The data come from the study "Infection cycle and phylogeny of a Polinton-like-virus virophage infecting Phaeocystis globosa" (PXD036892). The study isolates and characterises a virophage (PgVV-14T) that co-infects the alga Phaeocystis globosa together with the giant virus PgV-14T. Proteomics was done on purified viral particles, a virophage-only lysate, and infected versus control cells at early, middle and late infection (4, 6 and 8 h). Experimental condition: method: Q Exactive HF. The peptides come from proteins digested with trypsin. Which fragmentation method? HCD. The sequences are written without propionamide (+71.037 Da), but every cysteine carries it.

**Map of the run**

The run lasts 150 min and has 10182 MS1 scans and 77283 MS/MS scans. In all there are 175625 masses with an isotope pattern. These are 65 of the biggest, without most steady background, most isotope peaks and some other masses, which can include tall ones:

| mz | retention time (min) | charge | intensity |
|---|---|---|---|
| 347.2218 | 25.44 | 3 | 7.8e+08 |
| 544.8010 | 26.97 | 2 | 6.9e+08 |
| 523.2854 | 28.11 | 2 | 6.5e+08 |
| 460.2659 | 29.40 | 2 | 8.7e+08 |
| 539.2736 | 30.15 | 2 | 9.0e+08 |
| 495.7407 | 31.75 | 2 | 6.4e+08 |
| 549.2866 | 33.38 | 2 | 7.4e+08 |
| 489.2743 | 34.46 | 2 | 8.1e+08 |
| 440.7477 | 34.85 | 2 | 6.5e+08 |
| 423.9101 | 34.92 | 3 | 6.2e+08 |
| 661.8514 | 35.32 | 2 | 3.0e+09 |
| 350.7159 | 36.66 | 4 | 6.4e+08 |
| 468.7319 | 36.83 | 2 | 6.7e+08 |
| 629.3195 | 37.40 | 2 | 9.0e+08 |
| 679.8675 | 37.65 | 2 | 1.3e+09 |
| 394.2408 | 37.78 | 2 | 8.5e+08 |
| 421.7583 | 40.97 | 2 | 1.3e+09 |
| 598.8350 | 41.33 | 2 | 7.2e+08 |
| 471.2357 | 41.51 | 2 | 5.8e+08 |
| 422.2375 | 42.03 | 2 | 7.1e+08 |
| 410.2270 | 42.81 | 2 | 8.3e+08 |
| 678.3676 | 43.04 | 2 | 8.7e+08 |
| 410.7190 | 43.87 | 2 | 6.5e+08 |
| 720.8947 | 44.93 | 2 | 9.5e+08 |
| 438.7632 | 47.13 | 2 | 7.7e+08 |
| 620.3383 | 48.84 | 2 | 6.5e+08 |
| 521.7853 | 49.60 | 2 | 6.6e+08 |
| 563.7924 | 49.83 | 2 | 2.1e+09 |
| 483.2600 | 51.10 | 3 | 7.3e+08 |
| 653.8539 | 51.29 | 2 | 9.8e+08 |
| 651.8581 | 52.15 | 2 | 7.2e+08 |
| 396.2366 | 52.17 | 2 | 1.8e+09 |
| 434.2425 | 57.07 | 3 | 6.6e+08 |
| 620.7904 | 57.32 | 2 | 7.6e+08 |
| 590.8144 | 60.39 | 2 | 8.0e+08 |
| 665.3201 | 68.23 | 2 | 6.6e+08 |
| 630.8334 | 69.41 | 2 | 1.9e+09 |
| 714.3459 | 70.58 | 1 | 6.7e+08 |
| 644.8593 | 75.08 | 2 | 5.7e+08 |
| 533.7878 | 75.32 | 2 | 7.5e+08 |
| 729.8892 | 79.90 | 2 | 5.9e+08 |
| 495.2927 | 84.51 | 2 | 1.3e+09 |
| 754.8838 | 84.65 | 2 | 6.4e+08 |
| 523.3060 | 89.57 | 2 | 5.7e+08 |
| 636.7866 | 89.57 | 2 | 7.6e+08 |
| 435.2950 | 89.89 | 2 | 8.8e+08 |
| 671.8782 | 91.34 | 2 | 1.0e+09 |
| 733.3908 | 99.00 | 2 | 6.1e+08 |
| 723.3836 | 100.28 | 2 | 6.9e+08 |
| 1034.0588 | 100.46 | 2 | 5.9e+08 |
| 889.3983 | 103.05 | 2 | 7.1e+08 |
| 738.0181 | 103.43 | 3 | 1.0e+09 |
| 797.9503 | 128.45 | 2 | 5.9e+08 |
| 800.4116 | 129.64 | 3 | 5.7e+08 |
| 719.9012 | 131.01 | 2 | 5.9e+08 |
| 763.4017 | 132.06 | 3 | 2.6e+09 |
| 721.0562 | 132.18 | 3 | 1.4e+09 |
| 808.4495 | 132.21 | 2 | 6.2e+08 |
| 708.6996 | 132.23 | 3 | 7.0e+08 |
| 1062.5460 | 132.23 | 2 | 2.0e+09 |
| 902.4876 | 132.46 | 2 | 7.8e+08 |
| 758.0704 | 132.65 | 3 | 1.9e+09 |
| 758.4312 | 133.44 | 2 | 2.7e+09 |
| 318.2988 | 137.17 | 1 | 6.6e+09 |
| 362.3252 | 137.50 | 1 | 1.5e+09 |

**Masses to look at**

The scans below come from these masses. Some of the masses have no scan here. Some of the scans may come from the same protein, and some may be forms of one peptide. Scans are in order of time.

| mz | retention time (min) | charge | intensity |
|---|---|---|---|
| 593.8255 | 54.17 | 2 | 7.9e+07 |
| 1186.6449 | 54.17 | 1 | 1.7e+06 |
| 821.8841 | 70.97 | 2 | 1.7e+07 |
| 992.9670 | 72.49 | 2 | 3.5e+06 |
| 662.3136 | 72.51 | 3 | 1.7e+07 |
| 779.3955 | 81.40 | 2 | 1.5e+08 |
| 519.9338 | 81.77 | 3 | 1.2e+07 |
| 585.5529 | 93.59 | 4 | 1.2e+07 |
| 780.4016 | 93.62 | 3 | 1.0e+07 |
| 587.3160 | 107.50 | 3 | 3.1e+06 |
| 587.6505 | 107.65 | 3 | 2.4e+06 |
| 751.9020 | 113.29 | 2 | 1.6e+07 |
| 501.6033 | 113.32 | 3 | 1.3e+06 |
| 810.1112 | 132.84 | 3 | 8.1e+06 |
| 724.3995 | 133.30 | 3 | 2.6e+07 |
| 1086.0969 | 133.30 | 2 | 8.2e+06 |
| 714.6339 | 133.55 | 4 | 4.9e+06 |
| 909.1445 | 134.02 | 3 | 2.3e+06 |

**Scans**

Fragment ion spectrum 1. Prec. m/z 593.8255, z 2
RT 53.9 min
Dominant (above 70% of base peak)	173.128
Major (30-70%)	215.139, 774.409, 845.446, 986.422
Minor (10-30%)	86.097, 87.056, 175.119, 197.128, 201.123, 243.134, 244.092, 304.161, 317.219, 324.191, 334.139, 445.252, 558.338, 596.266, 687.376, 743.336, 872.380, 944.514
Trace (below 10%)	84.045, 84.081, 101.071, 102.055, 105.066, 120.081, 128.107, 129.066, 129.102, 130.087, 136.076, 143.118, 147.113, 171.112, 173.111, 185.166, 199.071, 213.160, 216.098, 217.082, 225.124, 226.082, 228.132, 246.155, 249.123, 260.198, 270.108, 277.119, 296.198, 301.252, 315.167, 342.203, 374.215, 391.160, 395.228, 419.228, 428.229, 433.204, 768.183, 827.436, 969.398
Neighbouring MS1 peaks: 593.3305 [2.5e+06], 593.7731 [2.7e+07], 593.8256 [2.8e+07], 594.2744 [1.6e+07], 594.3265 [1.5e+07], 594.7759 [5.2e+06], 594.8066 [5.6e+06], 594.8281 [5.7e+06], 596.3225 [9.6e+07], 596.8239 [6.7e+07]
First choice: EIVASEIAQAR - high, 99%
From: ATP synthase subunit b', chloroplastic (atpG, R9ZS95, Phaeocystis globosa)
Labelled peaks: 215.139 a2, 845.446 y8, 774.409 y7, 86.097 Imm-L/I, 243.134 b2, 944.514 y9, 175.119 y1, 324.191 b3-18, 558.338 y5, 445.252 y4, 687.376 y6, 143.118 internal VA-28, 225.124 b2-18, 342.203 b3, 102.055 a1, 84.045 Imm-E-18, 374.215 y3, 395.228 b4-18, 171.112 internal VA, 246.155 y2, 217.082 internal SE, 213.160 internal IV, 827.436 y8-18, 199.071 internal SE-18, 101.071 Imm-Q, 185.166 internal IV-28, 428.229 y4-17

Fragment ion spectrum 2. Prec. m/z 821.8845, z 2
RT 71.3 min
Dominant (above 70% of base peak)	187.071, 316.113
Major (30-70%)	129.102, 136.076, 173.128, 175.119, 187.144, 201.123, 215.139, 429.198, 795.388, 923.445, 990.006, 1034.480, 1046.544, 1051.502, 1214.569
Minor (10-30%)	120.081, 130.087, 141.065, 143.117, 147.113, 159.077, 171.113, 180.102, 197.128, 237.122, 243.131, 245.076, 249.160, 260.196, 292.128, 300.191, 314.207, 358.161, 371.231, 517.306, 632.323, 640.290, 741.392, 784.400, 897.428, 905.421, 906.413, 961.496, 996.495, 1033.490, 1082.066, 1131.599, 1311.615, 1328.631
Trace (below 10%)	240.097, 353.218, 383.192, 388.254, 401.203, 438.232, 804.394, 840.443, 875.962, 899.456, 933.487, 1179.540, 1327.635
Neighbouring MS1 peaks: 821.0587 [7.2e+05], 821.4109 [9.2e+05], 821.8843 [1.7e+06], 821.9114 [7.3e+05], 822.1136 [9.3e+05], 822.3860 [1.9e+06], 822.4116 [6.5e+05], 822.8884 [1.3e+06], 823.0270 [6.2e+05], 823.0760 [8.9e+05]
First choice: ADELYQQYDEQLK - high, 99%
From: ATP synthase subunit b', chloroplastic (atpG, R9ZS95, Phaeocystis globosa)
Labelled peaks: 316.113 b3, 187.071 b2, 136.076 Imm-Y, 1214.569 y9, 129.102 y1-18, 1034.480 y8-17, 795.388 y6, 429.198 b4, 1051.502 y8, 923.445 y7, 906.413 y7-17, 147.113 y1, 245.076 internal DE, 632.323 y5, 371.231 y3-17, 130.087 y1-17, 159.077 a2, 358.161 internal DEL, 243.131 internal EL, 1033.490 y8-18, 292.128 internal YQ, 260.196 y2, 401.203 a4, 388.254 y3
Probably mixed in: TLVANM(+15.99)VTGVSDGFSK, 2+, precursor 821.41. Ions: 215.139 b2, 314.207 b3, 438.232 y4, 640.290 y6, 897.428 y9, 996.495 y10

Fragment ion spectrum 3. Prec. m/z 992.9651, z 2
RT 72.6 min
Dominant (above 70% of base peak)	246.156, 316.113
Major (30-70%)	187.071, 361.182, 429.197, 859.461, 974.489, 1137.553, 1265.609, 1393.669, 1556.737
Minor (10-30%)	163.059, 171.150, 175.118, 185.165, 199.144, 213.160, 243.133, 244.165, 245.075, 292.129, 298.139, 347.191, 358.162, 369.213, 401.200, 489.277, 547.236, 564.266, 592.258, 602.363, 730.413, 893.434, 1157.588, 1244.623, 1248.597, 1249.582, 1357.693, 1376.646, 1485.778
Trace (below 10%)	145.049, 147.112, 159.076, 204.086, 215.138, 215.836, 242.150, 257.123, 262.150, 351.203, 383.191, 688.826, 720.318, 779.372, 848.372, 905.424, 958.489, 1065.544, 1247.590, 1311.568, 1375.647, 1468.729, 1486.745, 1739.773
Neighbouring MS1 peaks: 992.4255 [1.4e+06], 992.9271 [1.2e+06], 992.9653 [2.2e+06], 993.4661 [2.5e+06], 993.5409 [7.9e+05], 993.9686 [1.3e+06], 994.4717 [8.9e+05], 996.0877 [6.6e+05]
Against scan 2, this peptide measures about 342.16 Da heavier. The peaks in common include scan 2's b2, b3 and b4. Moved by the same mass: scan 2's y1 to 489.277 (y4 here), y2 to 602.363 (y5 here), y3 to 730.413 (y6 here), y5 to 974.489 (y8 here), y6 to 1137.553 (y9 here).
First choice: ADELYQQYDEQLKDAR - high, 99%
From: ATP synthase subunit b', chloroplastic (atpG, R9ZS95, Phaeocystis globosa)
Labelled peaks: 246.156 y2, 316.113 b3, 1137.553 y9, 1265.609 y10, 429.197 b4, 1393.669 y11, 187.071 b2, 859.461 y7, 974.489 y8, 1556.737 y12, 361.182 y3, 175.118 y1, 1376.646 y11-17, 489.277 y4, 243.133 internal EL, 592.258 b5, 602.363 y5, 401.200 a4, 292.129 internal YQ, 730.413 y6, 358.162 internal DEL, 245.075 internal DE, 564.266 a5, 1375.647 y11-18, 1739.773 b14, 242.150 internal QL, 215.138 internal EL-28, 848.372 b7, 720.318 b6, 257.123 internal QQ, 688.826 y11-17^2, 1247.590 y10-18, 159.076 a2

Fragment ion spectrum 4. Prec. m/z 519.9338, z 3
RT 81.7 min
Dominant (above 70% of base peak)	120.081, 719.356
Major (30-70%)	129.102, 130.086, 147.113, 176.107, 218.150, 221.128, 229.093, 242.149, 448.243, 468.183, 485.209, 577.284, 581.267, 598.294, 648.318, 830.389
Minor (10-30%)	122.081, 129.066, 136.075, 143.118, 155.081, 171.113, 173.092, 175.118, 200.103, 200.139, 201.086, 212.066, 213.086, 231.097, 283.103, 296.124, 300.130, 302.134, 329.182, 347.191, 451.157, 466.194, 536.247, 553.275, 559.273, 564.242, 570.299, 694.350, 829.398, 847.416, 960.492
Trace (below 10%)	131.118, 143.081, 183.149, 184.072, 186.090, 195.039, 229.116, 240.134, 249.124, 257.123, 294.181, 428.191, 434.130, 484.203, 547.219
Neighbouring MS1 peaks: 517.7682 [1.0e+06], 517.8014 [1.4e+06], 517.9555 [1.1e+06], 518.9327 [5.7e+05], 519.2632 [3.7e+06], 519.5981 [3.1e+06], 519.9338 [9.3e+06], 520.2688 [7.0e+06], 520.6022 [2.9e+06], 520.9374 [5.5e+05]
First choice: NNAQGIIQAAETEAK - high, 99%
From: ATP synthase subunit b', chloroplastic (atpG, R9ZS95, Phaeocystis globosa)
Labelled peaks: 719.356 y7, 129.102 y1-18, 648.318 y6, 581.267 b6-17, 218.150 y2, 147.113 y1, 448.243 y4, 830.389 y8-17, 485.209 b5, 229.093 b2, 598.294 b6, 577.284 y5, 130.086 y1-17, 468.183 b5-17, 242.149 internal IQ, 847.416 y8, 300.130 b3, 143.118 internal GI-28, 212.066 b2-17, 201.086 internal AE, 570.299 a6, 559.273 y5-18, 213.086 internal ET-18, 694.350 b7-17, 200.139 y2-18, 347.191 y3, 960.492 y9, 329.182 y3-18, 200.103 internal AQ, 302.134 internal AET, 283.103 b3-17, 829.398 y8-18, 173.092 internal AE-28, 171.113 internal GI, 231.097 internal ET, 257.123 internal AQG, 428.191 b4, 143.081 internal AA

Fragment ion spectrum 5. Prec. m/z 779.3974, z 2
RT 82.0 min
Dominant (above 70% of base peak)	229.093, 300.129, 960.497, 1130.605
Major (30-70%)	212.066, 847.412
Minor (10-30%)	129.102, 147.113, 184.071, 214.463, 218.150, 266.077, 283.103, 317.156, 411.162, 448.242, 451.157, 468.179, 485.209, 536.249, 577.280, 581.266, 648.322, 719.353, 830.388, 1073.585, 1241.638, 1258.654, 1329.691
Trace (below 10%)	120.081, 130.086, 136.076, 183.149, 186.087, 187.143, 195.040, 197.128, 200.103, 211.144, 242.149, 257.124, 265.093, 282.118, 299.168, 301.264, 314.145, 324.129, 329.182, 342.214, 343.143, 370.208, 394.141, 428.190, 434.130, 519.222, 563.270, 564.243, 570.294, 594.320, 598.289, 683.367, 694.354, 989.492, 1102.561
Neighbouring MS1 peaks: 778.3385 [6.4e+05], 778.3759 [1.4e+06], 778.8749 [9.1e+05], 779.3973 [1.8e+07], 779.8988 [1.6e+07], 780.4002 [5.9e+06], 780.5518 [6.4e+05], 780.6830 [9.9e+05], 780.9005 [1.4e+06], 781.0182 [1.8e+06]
Same neutral mass as scan 4, in a different charge state and at about the same time. The peaks in common include scan 4's y1, y2, y4, y5, y6, y7, y8 and y9.
First choice: NNAQGIIQAAETEAK - high, 99%
From: ATP synthase subunit b', chloroplastic (atpG, R9ZS95, Phaeocystis globosa)
Labelled peaks: 229.093 b2, 960.497 y9, 1130.605 y11, 300.129 b3, 212.066 b2-17, 847.412 y8, 719.353 y7, 283.103 b3-17, 1258.654 y12, 648.322 y6, 830.388 y8-17, 129.102 y1-18, 1241.638 y12-17, 448.242 y4, 577.280 y5, 468.179 b5-17, 218.150 y2, 485.209 b5, 1073.585 y10, 147.113 y1, 1329.691 y13, 581.266 b6-17, 411.162 b4-17, 257.124 internal AQG, 200.103 internal AQ, 299.168 internal QGI, 598.289 b6, 242.149 internal IQ, 314.145 internal NAQ, 329.182 y3-18, 130.086 y1-17, 694.354 b7-17, 428.190 b4, 186.087 internal NA, 282.118 b3-18, 370.208 internal AQGI, 570.294 a6

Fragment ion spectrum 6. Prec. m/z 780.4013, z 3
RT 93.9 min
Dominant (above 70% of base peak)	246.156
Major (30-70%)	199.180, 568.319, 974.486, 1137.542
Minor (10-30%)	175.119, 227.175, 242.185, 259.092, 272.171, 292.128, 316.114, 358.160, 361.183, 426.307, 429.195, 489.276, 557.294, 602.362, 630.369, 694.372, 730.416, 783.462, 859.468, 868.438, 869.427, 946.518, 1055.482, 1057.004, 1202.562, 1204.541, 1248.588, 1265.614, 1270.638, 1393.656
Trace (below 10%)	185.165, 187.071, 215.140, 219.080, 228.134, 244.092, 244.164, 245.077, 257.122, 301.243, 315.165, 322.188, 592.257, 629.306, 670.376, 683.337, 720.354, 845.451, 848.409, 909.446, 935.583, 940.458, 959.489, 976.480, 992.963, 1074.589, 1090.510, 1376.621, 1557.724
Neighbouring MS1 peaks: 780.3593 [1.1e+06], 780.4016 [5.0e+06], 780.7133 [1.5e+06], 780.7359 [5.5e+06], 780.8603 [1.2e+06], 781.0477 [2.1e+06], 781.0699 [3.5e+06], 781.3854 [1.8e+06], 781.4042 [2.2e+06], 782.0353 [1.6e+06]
Relative to scan 3, this peptide measures about 354.27 Da heavier. Recurring here: scan 3's y4, y5, y6, y7, y8, y9, y10 and y11. Shifted by that mass: that scan's b3 to 670.376 (b6 here), b4 to 783.462 (b7 here), b5 to 946.518 (b8 here), b6 to 1074.589 (b9 here).
First choice: LLKADELYQQYDEQLKDAR - high, 99%
From: ATP synthase subunit b', chloroplastic (atpG, R9ZS95, Phaeocystis globosa)
Labelled peaks: 246.156 y2, 199.180 a2, 974.486 y8, 1137.542 y9, 1265.614 y10, 175.119 y1, 859.468 y7, 783.462 b7, 602.362 y5, 361.183 y3, 489.276 y4, 869.427 b14^2, 429.195 internal ADEL, 426.307 b4, 227.175 b2, 1057.004 y17^2, 316.114 internal ADE, 358.160 internal DEL, 292.128 internal YQ, 1248.588 y10-17, 242.185 internal LK, 730.416 y6, 1393.656 y11, 946.518 b8, 1376.621 y11-17, 1074.589 b9, 992.963 y16^2, 245.077 internal DE, 670.376 b6, 187.071 internal AD, 315.165 internal KAD, 257.122 internal QQ

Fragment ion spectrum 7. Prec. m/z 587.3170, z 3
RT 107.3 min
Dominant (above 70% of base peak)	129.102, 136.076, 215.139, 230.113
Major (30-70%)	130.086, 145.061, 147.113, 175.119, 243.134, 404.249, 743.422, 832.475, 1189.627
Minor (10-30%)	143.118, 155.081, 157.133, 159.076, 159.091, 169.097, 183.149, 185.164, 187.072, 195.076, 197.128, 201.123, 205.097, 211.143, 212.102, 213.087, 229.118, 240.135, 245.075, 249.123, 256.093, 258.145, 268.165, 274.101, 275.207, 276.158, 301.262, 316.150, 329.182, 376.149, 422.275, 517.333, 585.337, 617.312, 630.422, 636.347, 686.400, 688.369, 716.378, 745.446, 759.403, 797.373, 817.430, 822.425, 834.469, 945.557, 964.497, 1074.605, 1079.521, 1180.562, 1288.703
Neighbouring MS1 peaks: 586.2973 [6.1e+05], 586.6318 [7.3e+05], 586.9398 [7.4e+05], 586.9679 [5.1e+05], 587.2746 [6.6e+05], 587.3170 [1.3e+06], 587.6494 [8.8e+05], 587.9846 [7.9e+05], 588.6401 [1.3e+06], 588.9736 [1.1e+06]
First choice: LETQVDELSDLIKEK - high, 99%
From: ATP synthase subunit b', chloroplastic (atpG, R9ZS95, Phaeocystis globosa)
Labelled peaks: 215.139 a2, 129.102 y1-18, 832.475 y7, 243.134 b2, 147.113 y1, 404.249 y3, 1189.627 y10, 130.086 y1-17, 1288.703 y11, 745.446 y6, 945.557 y8, 630.422 y5, 1074.605 y9, 517.333 y4, 636.347 y11-17^2, 258.145 y2-18, 276.158 y2, 329.182 internal TQV, 316.150 internal LSD, 759.403 y13^2, 797.373 b7-18

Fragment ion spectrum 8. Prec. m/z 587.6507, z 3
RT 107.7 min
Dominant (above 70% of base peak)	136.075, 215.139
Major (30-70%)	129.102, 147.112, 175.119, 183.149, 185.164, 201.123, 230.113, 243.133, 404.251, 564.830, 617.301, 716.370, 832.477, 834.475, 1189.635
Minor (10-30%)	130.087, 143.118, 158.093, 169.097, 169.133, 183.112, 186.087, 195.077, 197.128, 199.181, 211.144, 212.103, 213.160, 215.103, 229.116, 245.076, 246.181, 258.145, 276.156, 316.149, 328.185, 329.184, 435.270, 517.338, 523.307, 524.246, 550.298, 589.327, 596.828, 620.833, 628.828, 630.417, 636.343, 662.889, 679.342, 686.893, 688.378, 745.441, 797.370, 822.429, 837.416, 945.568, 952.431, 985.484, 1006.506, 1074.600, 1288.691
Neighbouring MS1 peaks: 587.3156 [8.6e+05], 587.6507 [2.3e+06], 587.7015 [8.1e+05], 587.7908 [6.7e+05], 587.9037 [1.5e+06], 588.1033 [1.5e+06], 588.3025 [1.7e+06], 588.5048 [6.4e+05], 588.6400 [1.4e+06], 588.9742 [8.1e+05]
First choice: LETQVDELSDLIKEK selected as M+1 - high, 99%
From: ATP synthase subunit b', chloroplastic (atpG, R9ZS95, Phaeocystis globosa)
Labelled peaks: 215.139 a2, 129.102 y1-18, 243.133 b2, 832.477 y7, 147.112 y1, 1189.635 y10, 404.251 y3, 1288.691 y11, 130.087 y1-17, 636.343 y11-17^2, 517.338 y4, 945.568 y8, 329.184 internal TQV, 630.417 y5, 745.441 y6, 1074.600 y9, 258.145 y2-18, 316.149 internal LSD, 276.156 y2, 797.370 b7-18

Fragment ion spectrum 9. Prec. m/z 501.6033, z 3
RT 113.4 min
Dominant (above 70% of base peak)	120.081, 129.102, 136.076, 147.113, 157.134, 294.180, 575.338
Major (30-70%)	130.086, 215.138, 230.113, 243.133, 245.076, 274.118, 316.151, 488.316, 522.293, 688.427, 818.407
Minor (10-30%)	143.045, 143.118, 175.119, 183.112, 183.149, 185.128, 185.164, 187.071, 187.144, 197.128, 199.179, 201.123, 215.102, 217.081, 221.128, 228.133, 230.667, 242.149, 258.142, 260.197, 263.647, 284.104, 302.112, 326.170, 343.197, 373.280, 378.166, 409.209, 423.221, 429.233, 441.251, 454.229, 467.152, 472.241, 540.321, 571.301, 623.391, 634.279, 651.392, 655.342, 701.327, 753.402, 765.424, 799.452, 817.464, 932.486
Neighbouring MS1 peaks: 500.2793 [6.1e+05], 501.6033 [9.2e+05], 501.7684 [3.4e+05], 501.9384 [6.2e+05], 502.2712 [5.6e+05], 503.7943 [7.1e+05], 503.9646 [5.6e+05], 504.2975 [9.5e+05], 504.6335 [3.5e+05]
Against scan 7, this peptide measures about 257.14 Da lighter. Shared peaks include that scan's b2 and y1. Moved by the same mass: that scan's y4 to 260.197 (y2 here), y5 to 373.280 (y3 here), y7 to 575.338 (y5 here), y8 to 688.427 (y6 here), y9 to 817.464 (y7 here).
First choice: LETQVDELSDLIK - high, 99%
From: ATP synthase subunit b', chloroplastic (atpG, R9ZS95, Phaeocystis globosa)
Labelled peaks: 575.338 y5, 129.102 y1-18, 147.113 y1, 243.133 b2, 316.151 internal LSD, 688.427 y6, 215.138 a2, 130.086 y1-17, 472.241 b4, 817.464 y7, 260.197 y2, 932.486 y8, 326.170 b3-18, 373.280 y3, 429.233 internal LSDL, 454.229 b4-18, 187.144 y3^2, 571.301 b5, 799.452 y7-18

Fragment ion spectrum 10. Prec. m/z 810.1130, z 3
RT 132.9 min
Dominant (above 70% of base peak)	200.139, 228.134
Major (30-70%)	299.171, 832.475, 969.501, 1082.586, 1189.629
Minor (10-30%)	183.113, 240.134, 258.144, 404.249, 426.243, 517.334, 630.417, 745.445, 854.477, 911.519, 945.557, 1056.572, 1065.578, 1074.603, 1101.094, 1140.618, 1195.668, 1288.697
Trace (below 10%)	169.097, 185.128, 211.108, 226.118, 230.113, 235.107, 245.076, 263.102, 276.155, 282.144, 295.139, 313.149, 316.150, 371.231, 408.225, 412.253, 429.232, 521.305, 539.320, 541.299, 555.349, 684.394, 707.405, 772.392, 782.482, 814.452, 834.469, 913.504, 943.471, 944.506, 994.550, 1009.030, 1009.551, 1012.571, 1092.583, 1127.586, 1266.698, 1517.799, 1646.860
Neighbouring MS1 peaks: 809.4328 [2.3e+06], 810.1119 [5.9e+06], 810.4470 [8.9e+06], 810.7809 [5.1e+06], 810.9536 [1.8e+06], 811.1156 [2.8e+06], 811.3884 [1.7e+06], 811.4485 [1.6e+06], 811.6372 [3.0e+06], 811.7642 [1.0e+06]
Compared with scan 7, this peptide measures about 668.39 Da heavier. Recurring here: that scan's y4, y5, y6, y7, y8, y9, y10 and y11. Shifted by that mass: scan 7's b2 to 911.519 (b8 here).
First choice: NLALEKLETQVDELSDLIKEK - high, 99%
From: ATP synthase subunit b', chloroplastic (atpG, R9ZS95, Phaeocystis globosa)
Labelled peaks: 200.139 a2, 228.134 b2, 299.171 b3, 1189.629 y10, 832.475 y7, 404.249 y3, 945.557 y8, 1101.094 y19^2, 1288.697 y11, 1074.603 y9, 630.417 y5, 1056.572 y18-18^2, 745.445 y6, 1140.618 b10, 517.334 y4, 1065.578 y18^2, 911.519 b8, 258.144 y2-18, 276.155 y2, 1012.571 b9, 408.225 y7-17^2, 316.150 internal LSD, 211.108 b2-17, 245.076 internal DE, 1517.799 y13, 412.253 b4, 230.113 internal TQ, 782.482 b7, 185.128 internal LA, 282.144 b3-17, 429.232 internal LSDL, 371.231 internal LEK, 541.299 b5, 1092.583 y19-17^2, 994.550 b9-18, 1009.030 y17^2

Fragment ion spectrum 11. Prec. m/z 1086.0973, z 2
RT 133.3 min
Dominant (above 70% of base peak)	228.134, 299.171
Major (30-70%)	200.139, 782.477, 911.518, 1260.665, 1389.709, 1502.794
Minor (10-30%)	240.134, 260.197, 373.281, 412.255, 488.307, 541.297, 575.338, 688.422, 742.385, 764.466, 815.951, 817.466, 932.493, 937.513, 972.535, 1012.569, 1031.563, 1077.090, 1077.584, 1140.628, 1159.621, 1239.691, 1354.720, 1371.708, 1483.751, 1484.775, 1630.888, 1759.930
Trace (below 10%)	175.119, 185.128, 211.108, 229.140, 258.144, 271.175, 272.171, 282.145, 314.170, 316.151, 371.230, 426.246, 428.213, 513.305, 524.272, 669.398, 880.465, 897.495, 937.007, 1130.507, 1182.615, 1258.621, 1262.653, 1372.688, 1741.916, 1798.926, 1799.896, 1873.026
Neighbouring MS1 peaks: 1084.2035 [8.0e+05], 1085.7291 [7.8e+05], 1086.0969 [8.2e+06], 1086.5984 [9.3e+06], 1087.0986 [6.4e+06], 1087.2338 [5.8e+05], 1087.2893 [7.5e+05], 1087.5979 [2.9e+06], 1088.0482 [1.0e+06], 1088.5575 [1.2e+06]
Compared with scan 10, this peptide measures about 257.14 Da lighter. The peaks in common include that scan's b2, b3, b4, b5, b7, b8, b9 and b10. Shifted by that mass: that scan's y4 to 260.197 (y2 here), y5 to 373.281 (y3 here), y6 to 488.307 (y4 here), y7 to 575.338 (y5 here), y8 to 688.422 (y6 here).
First choice: NLALEKLETQVDELSDLIK - high, 99%
From: ATP synthase subunit b', chloroplastic (atpG, R9ZS95, Phaeocystis globosa)
Labelled peaks: 299.171 b3, 228.134 b2, 1502.794 y13, 1389.709 y12, 1260.665 y11, 782.477 b7, 911.518 b8, 200.139 a2, 412.255 b4, 1630.888 y14, 541.297 b5, 932.493 y8, 1077.584 p-17^2, 1759.930 y15, 373.281 y3, 575.338 y5, 817.466 y7, 1031.563 y9, 260.197 y2, 240.134 internal EK-18, 1159.621 y10, 688.422 y6, 742.385 b13^2, 764.466 b7-18, 815.951 y14^2, 1354.720 b12, 1077.090 p-18^2, 1140.628 b10, 1371.708 y12-18, 1239.691 b11, 1012.569 b9, 488.307 y4, 1483.751 b13, 1484.775 y13-18, 937.513 y16^2 isotope, 972.535 y17^2, 371.230 internal LEK, 1873.026 y16, 669.398 b6, 316.151 internal LSD, 1372.688 y12-17, 937.007 y16^2, 524.272 b5-17, 185.128 internal LA, 513.305 a5, 314.170 internal ALE, 880.465 y15^2, 282.145 b3-17, 258.144 internal EK, 229.140 b2 isotope, 211.108 b2-17, 1741.916 y15-18, 271.175 a3

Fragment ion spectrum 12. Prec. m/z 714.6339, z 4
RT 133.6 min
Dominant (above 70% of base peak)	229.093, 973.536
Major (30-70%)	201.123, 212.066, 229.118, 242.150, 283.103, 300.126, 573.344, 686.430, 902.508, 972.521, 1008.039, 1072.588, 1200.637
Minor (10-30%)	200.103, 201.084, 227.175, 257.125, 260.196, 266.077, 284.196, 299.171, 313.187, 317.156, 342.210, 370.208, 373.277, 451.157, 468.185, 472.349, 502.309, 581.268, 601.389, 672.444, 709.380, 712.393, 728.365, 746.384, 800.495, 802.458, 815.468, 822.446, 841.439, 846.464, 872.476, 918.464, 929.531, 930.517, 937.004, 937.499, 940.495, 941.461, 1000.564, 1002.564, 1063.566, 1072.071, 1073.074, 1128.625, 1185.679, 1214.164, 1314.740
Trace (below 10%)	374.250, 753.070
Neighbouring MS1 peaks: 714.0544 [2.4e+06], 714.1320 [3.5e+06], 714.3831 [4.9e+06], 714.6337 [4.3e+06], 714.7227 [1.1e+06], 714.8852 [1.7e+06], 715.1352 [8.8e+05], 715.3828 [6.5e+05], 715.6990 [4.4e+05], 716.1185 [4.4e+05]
First choice: NNAQGIIQAAETEAKEIVASEIAQARK selected as M+2 - high, 99%
From: ATP synthase subunit b', chloroplastic (atpG, R9ZS95, Phaeocystis globosa)
Labelled peaks: 229.093 b2, 973.536 y9, 300.126 b3, 212.066 b2-17, 1008.039 y19^2, 902.508 y8, 573.344 y5, 972.521 y18^2, 283.103 b3-17, 242.150 internal IQ, 686.430 y6, 1128.625 y21^2, 299.171 internal QGI, 872.476 y16^2, 201.084 internal AE, 502.309 y4, 200.103 internal AQ, 1185.679 y11, 1072.071 y20^2, 815.468 y7, 1063.566 y20-17^2, 257.125 internal AQG, 1314.740 y12, 937.499 y17^2 isotope, 581.268 b6-17, 937.004 y17^2, 370.208 internal AQGI, 284.196 internal GII, 227.175 internal II, 313.187 internal IQA, 468.185 b5-17, 374.250 y3

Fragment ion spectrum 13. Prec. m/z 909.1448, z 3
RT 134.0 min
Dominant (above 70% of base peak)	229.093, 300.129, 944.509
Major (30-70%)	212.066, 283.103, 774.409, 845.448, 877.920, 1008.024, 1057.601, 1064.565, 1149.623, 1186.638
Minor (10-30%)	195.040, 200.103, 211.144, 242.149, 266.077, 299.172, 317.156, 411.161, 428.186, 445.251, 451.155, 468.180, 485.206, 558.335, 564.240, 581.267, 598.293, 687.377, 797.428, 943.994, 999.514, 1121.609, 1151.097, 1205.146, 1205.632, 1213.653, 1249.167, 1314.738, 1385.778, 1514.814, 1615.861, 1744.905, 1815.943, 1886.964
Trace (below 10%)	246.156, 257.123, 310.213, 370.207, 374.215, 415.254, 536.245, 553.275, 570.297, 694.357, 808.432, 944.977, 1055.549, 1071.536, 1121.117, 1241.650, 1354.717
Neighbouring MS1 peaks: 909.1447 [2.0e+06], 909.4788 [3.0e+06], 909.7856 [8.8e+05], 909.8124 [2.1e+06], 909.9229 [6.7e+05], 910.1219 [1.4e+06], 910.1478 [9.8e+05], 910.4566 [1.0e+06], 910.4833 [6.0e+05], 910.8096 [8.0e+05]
Compared with scan 5, this peptide measures about 1167.63 Da heavier. Recurring here: scan 5's b2, b3, b4, b5 and b6. Moved by the same mass: scan 5's y1 to 1314.738 (y12 here), y2 to 1385.778 (y13 here), y4 to 1615.861 (y15 here), y5 to 1744.905 (y16 here), y6 to 1815.943 (y17 here).
First choice: NNAQGIIQAAETEAKEIVASEIAQAR - high, 99%
From: ATP synthase subunit b', chloroplastic (atpG, R9ZS95, Phaeocystis globosa)
Labelled peaks: 229.093 b2, 944.509 y9, 300.129 b3, 1149.623 y22^2, 1064.565 y20^2, 845.448 y8, 1186.638 y11, 212.066 b2-17, 774.409 y7, 1057.601 y10, 283.103 b3-17, 1008.024 y19^2, 1314.738 y12, 581.267 b6-17, 1385.778 y13, 1213.653 y23^2, 1205.146 y23-17^2, 468.180 b5-17, 999.514 y19-17^2, 558.335 y5, 943.994 y18^2, 1249.167 y24^2, 1615.861 y15, 445.251 y4, 411.161 b4-17, 1815.943 y17, 687.377 y6, 1514.814 y14, 485.206 b5, 1744.905 y16, 299.172 internal QGI, 428.186 b4, 200.103 internal AQ, 598.293 b6, 242.149 internal IQ, 1886.964 y18, 1121.117 y21^2, 257.123 internal AQG, 570.297 a6, 694.357 b7-17, 370.207 internal AQGI, 808.432 y15^2, 1055.549 y20-18^2, 374.215 y3, 246.156 y2

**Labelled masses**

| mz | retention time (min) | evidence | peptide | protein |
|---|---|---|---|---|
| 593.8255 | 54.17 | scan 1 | EIVASEIAQAR | atpG |
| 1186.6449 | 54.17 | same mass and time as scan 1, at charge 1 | EIVASEIAQAR | atpG |
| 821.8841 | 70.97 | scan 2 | ADELYQQYDEQLK | atpG |
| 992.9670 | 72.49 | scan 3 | ADELYQQYDEQLKDAR | atpG |
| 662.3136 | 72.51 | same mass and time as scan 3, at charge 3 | ADELYQQYDEQLKDAR | atpG |
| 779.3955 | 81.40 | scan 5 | NNAQGIIQAAETEAK | atpG |
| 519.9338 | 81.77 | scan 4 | NNAQGIIQAAETEAK | atpG |
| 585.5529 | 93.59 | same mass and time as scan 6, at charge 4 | LLKADELYQQYDEQLKDAR | atpG |
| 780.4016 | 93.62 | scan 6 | LLKADELYQQYDEQLKDAR | atpG |
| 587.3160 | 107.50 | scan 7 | LETQVDELSDLIKEK | atpG |
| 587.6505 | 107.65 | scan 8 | LETQVDELSDLIKEK selected as M+1 | atpG |
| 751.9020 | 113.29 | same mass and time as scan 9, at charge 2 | LETQVDELSDLIK | atpG |
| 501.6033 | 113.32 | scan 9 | LETQVDELSDLIK | atpG |
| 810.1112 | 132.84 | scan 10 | NLALEKLETQVDELSDLIKEK | atpG |
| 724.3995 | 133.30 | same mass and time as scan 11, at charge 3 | NLALEKLETQVDELSDLIK | atpG |
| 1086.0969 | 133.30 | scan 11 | NLALEKLETQVDELSDLIK | atpG |
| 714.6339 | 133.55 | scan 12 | NNAQGIIQAAETEAKEIVASEIAQARK selected as M+2 | atpG |
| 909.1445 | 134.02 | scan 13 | NNAQGIIQAAETEAKEIVASEIAQAR | atpG |

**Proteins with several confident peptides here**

- Scans 1, 2, 3, 4, 5, 6, 7, 8, 9, 10, 11, 12 and 13: 11 peptides of ATP synthase subunit b', chloroplastic (atpG, R9ZS95, Phaeocystis globosa). These scans cover residues 72-117 and 135-155 of its 163 residues.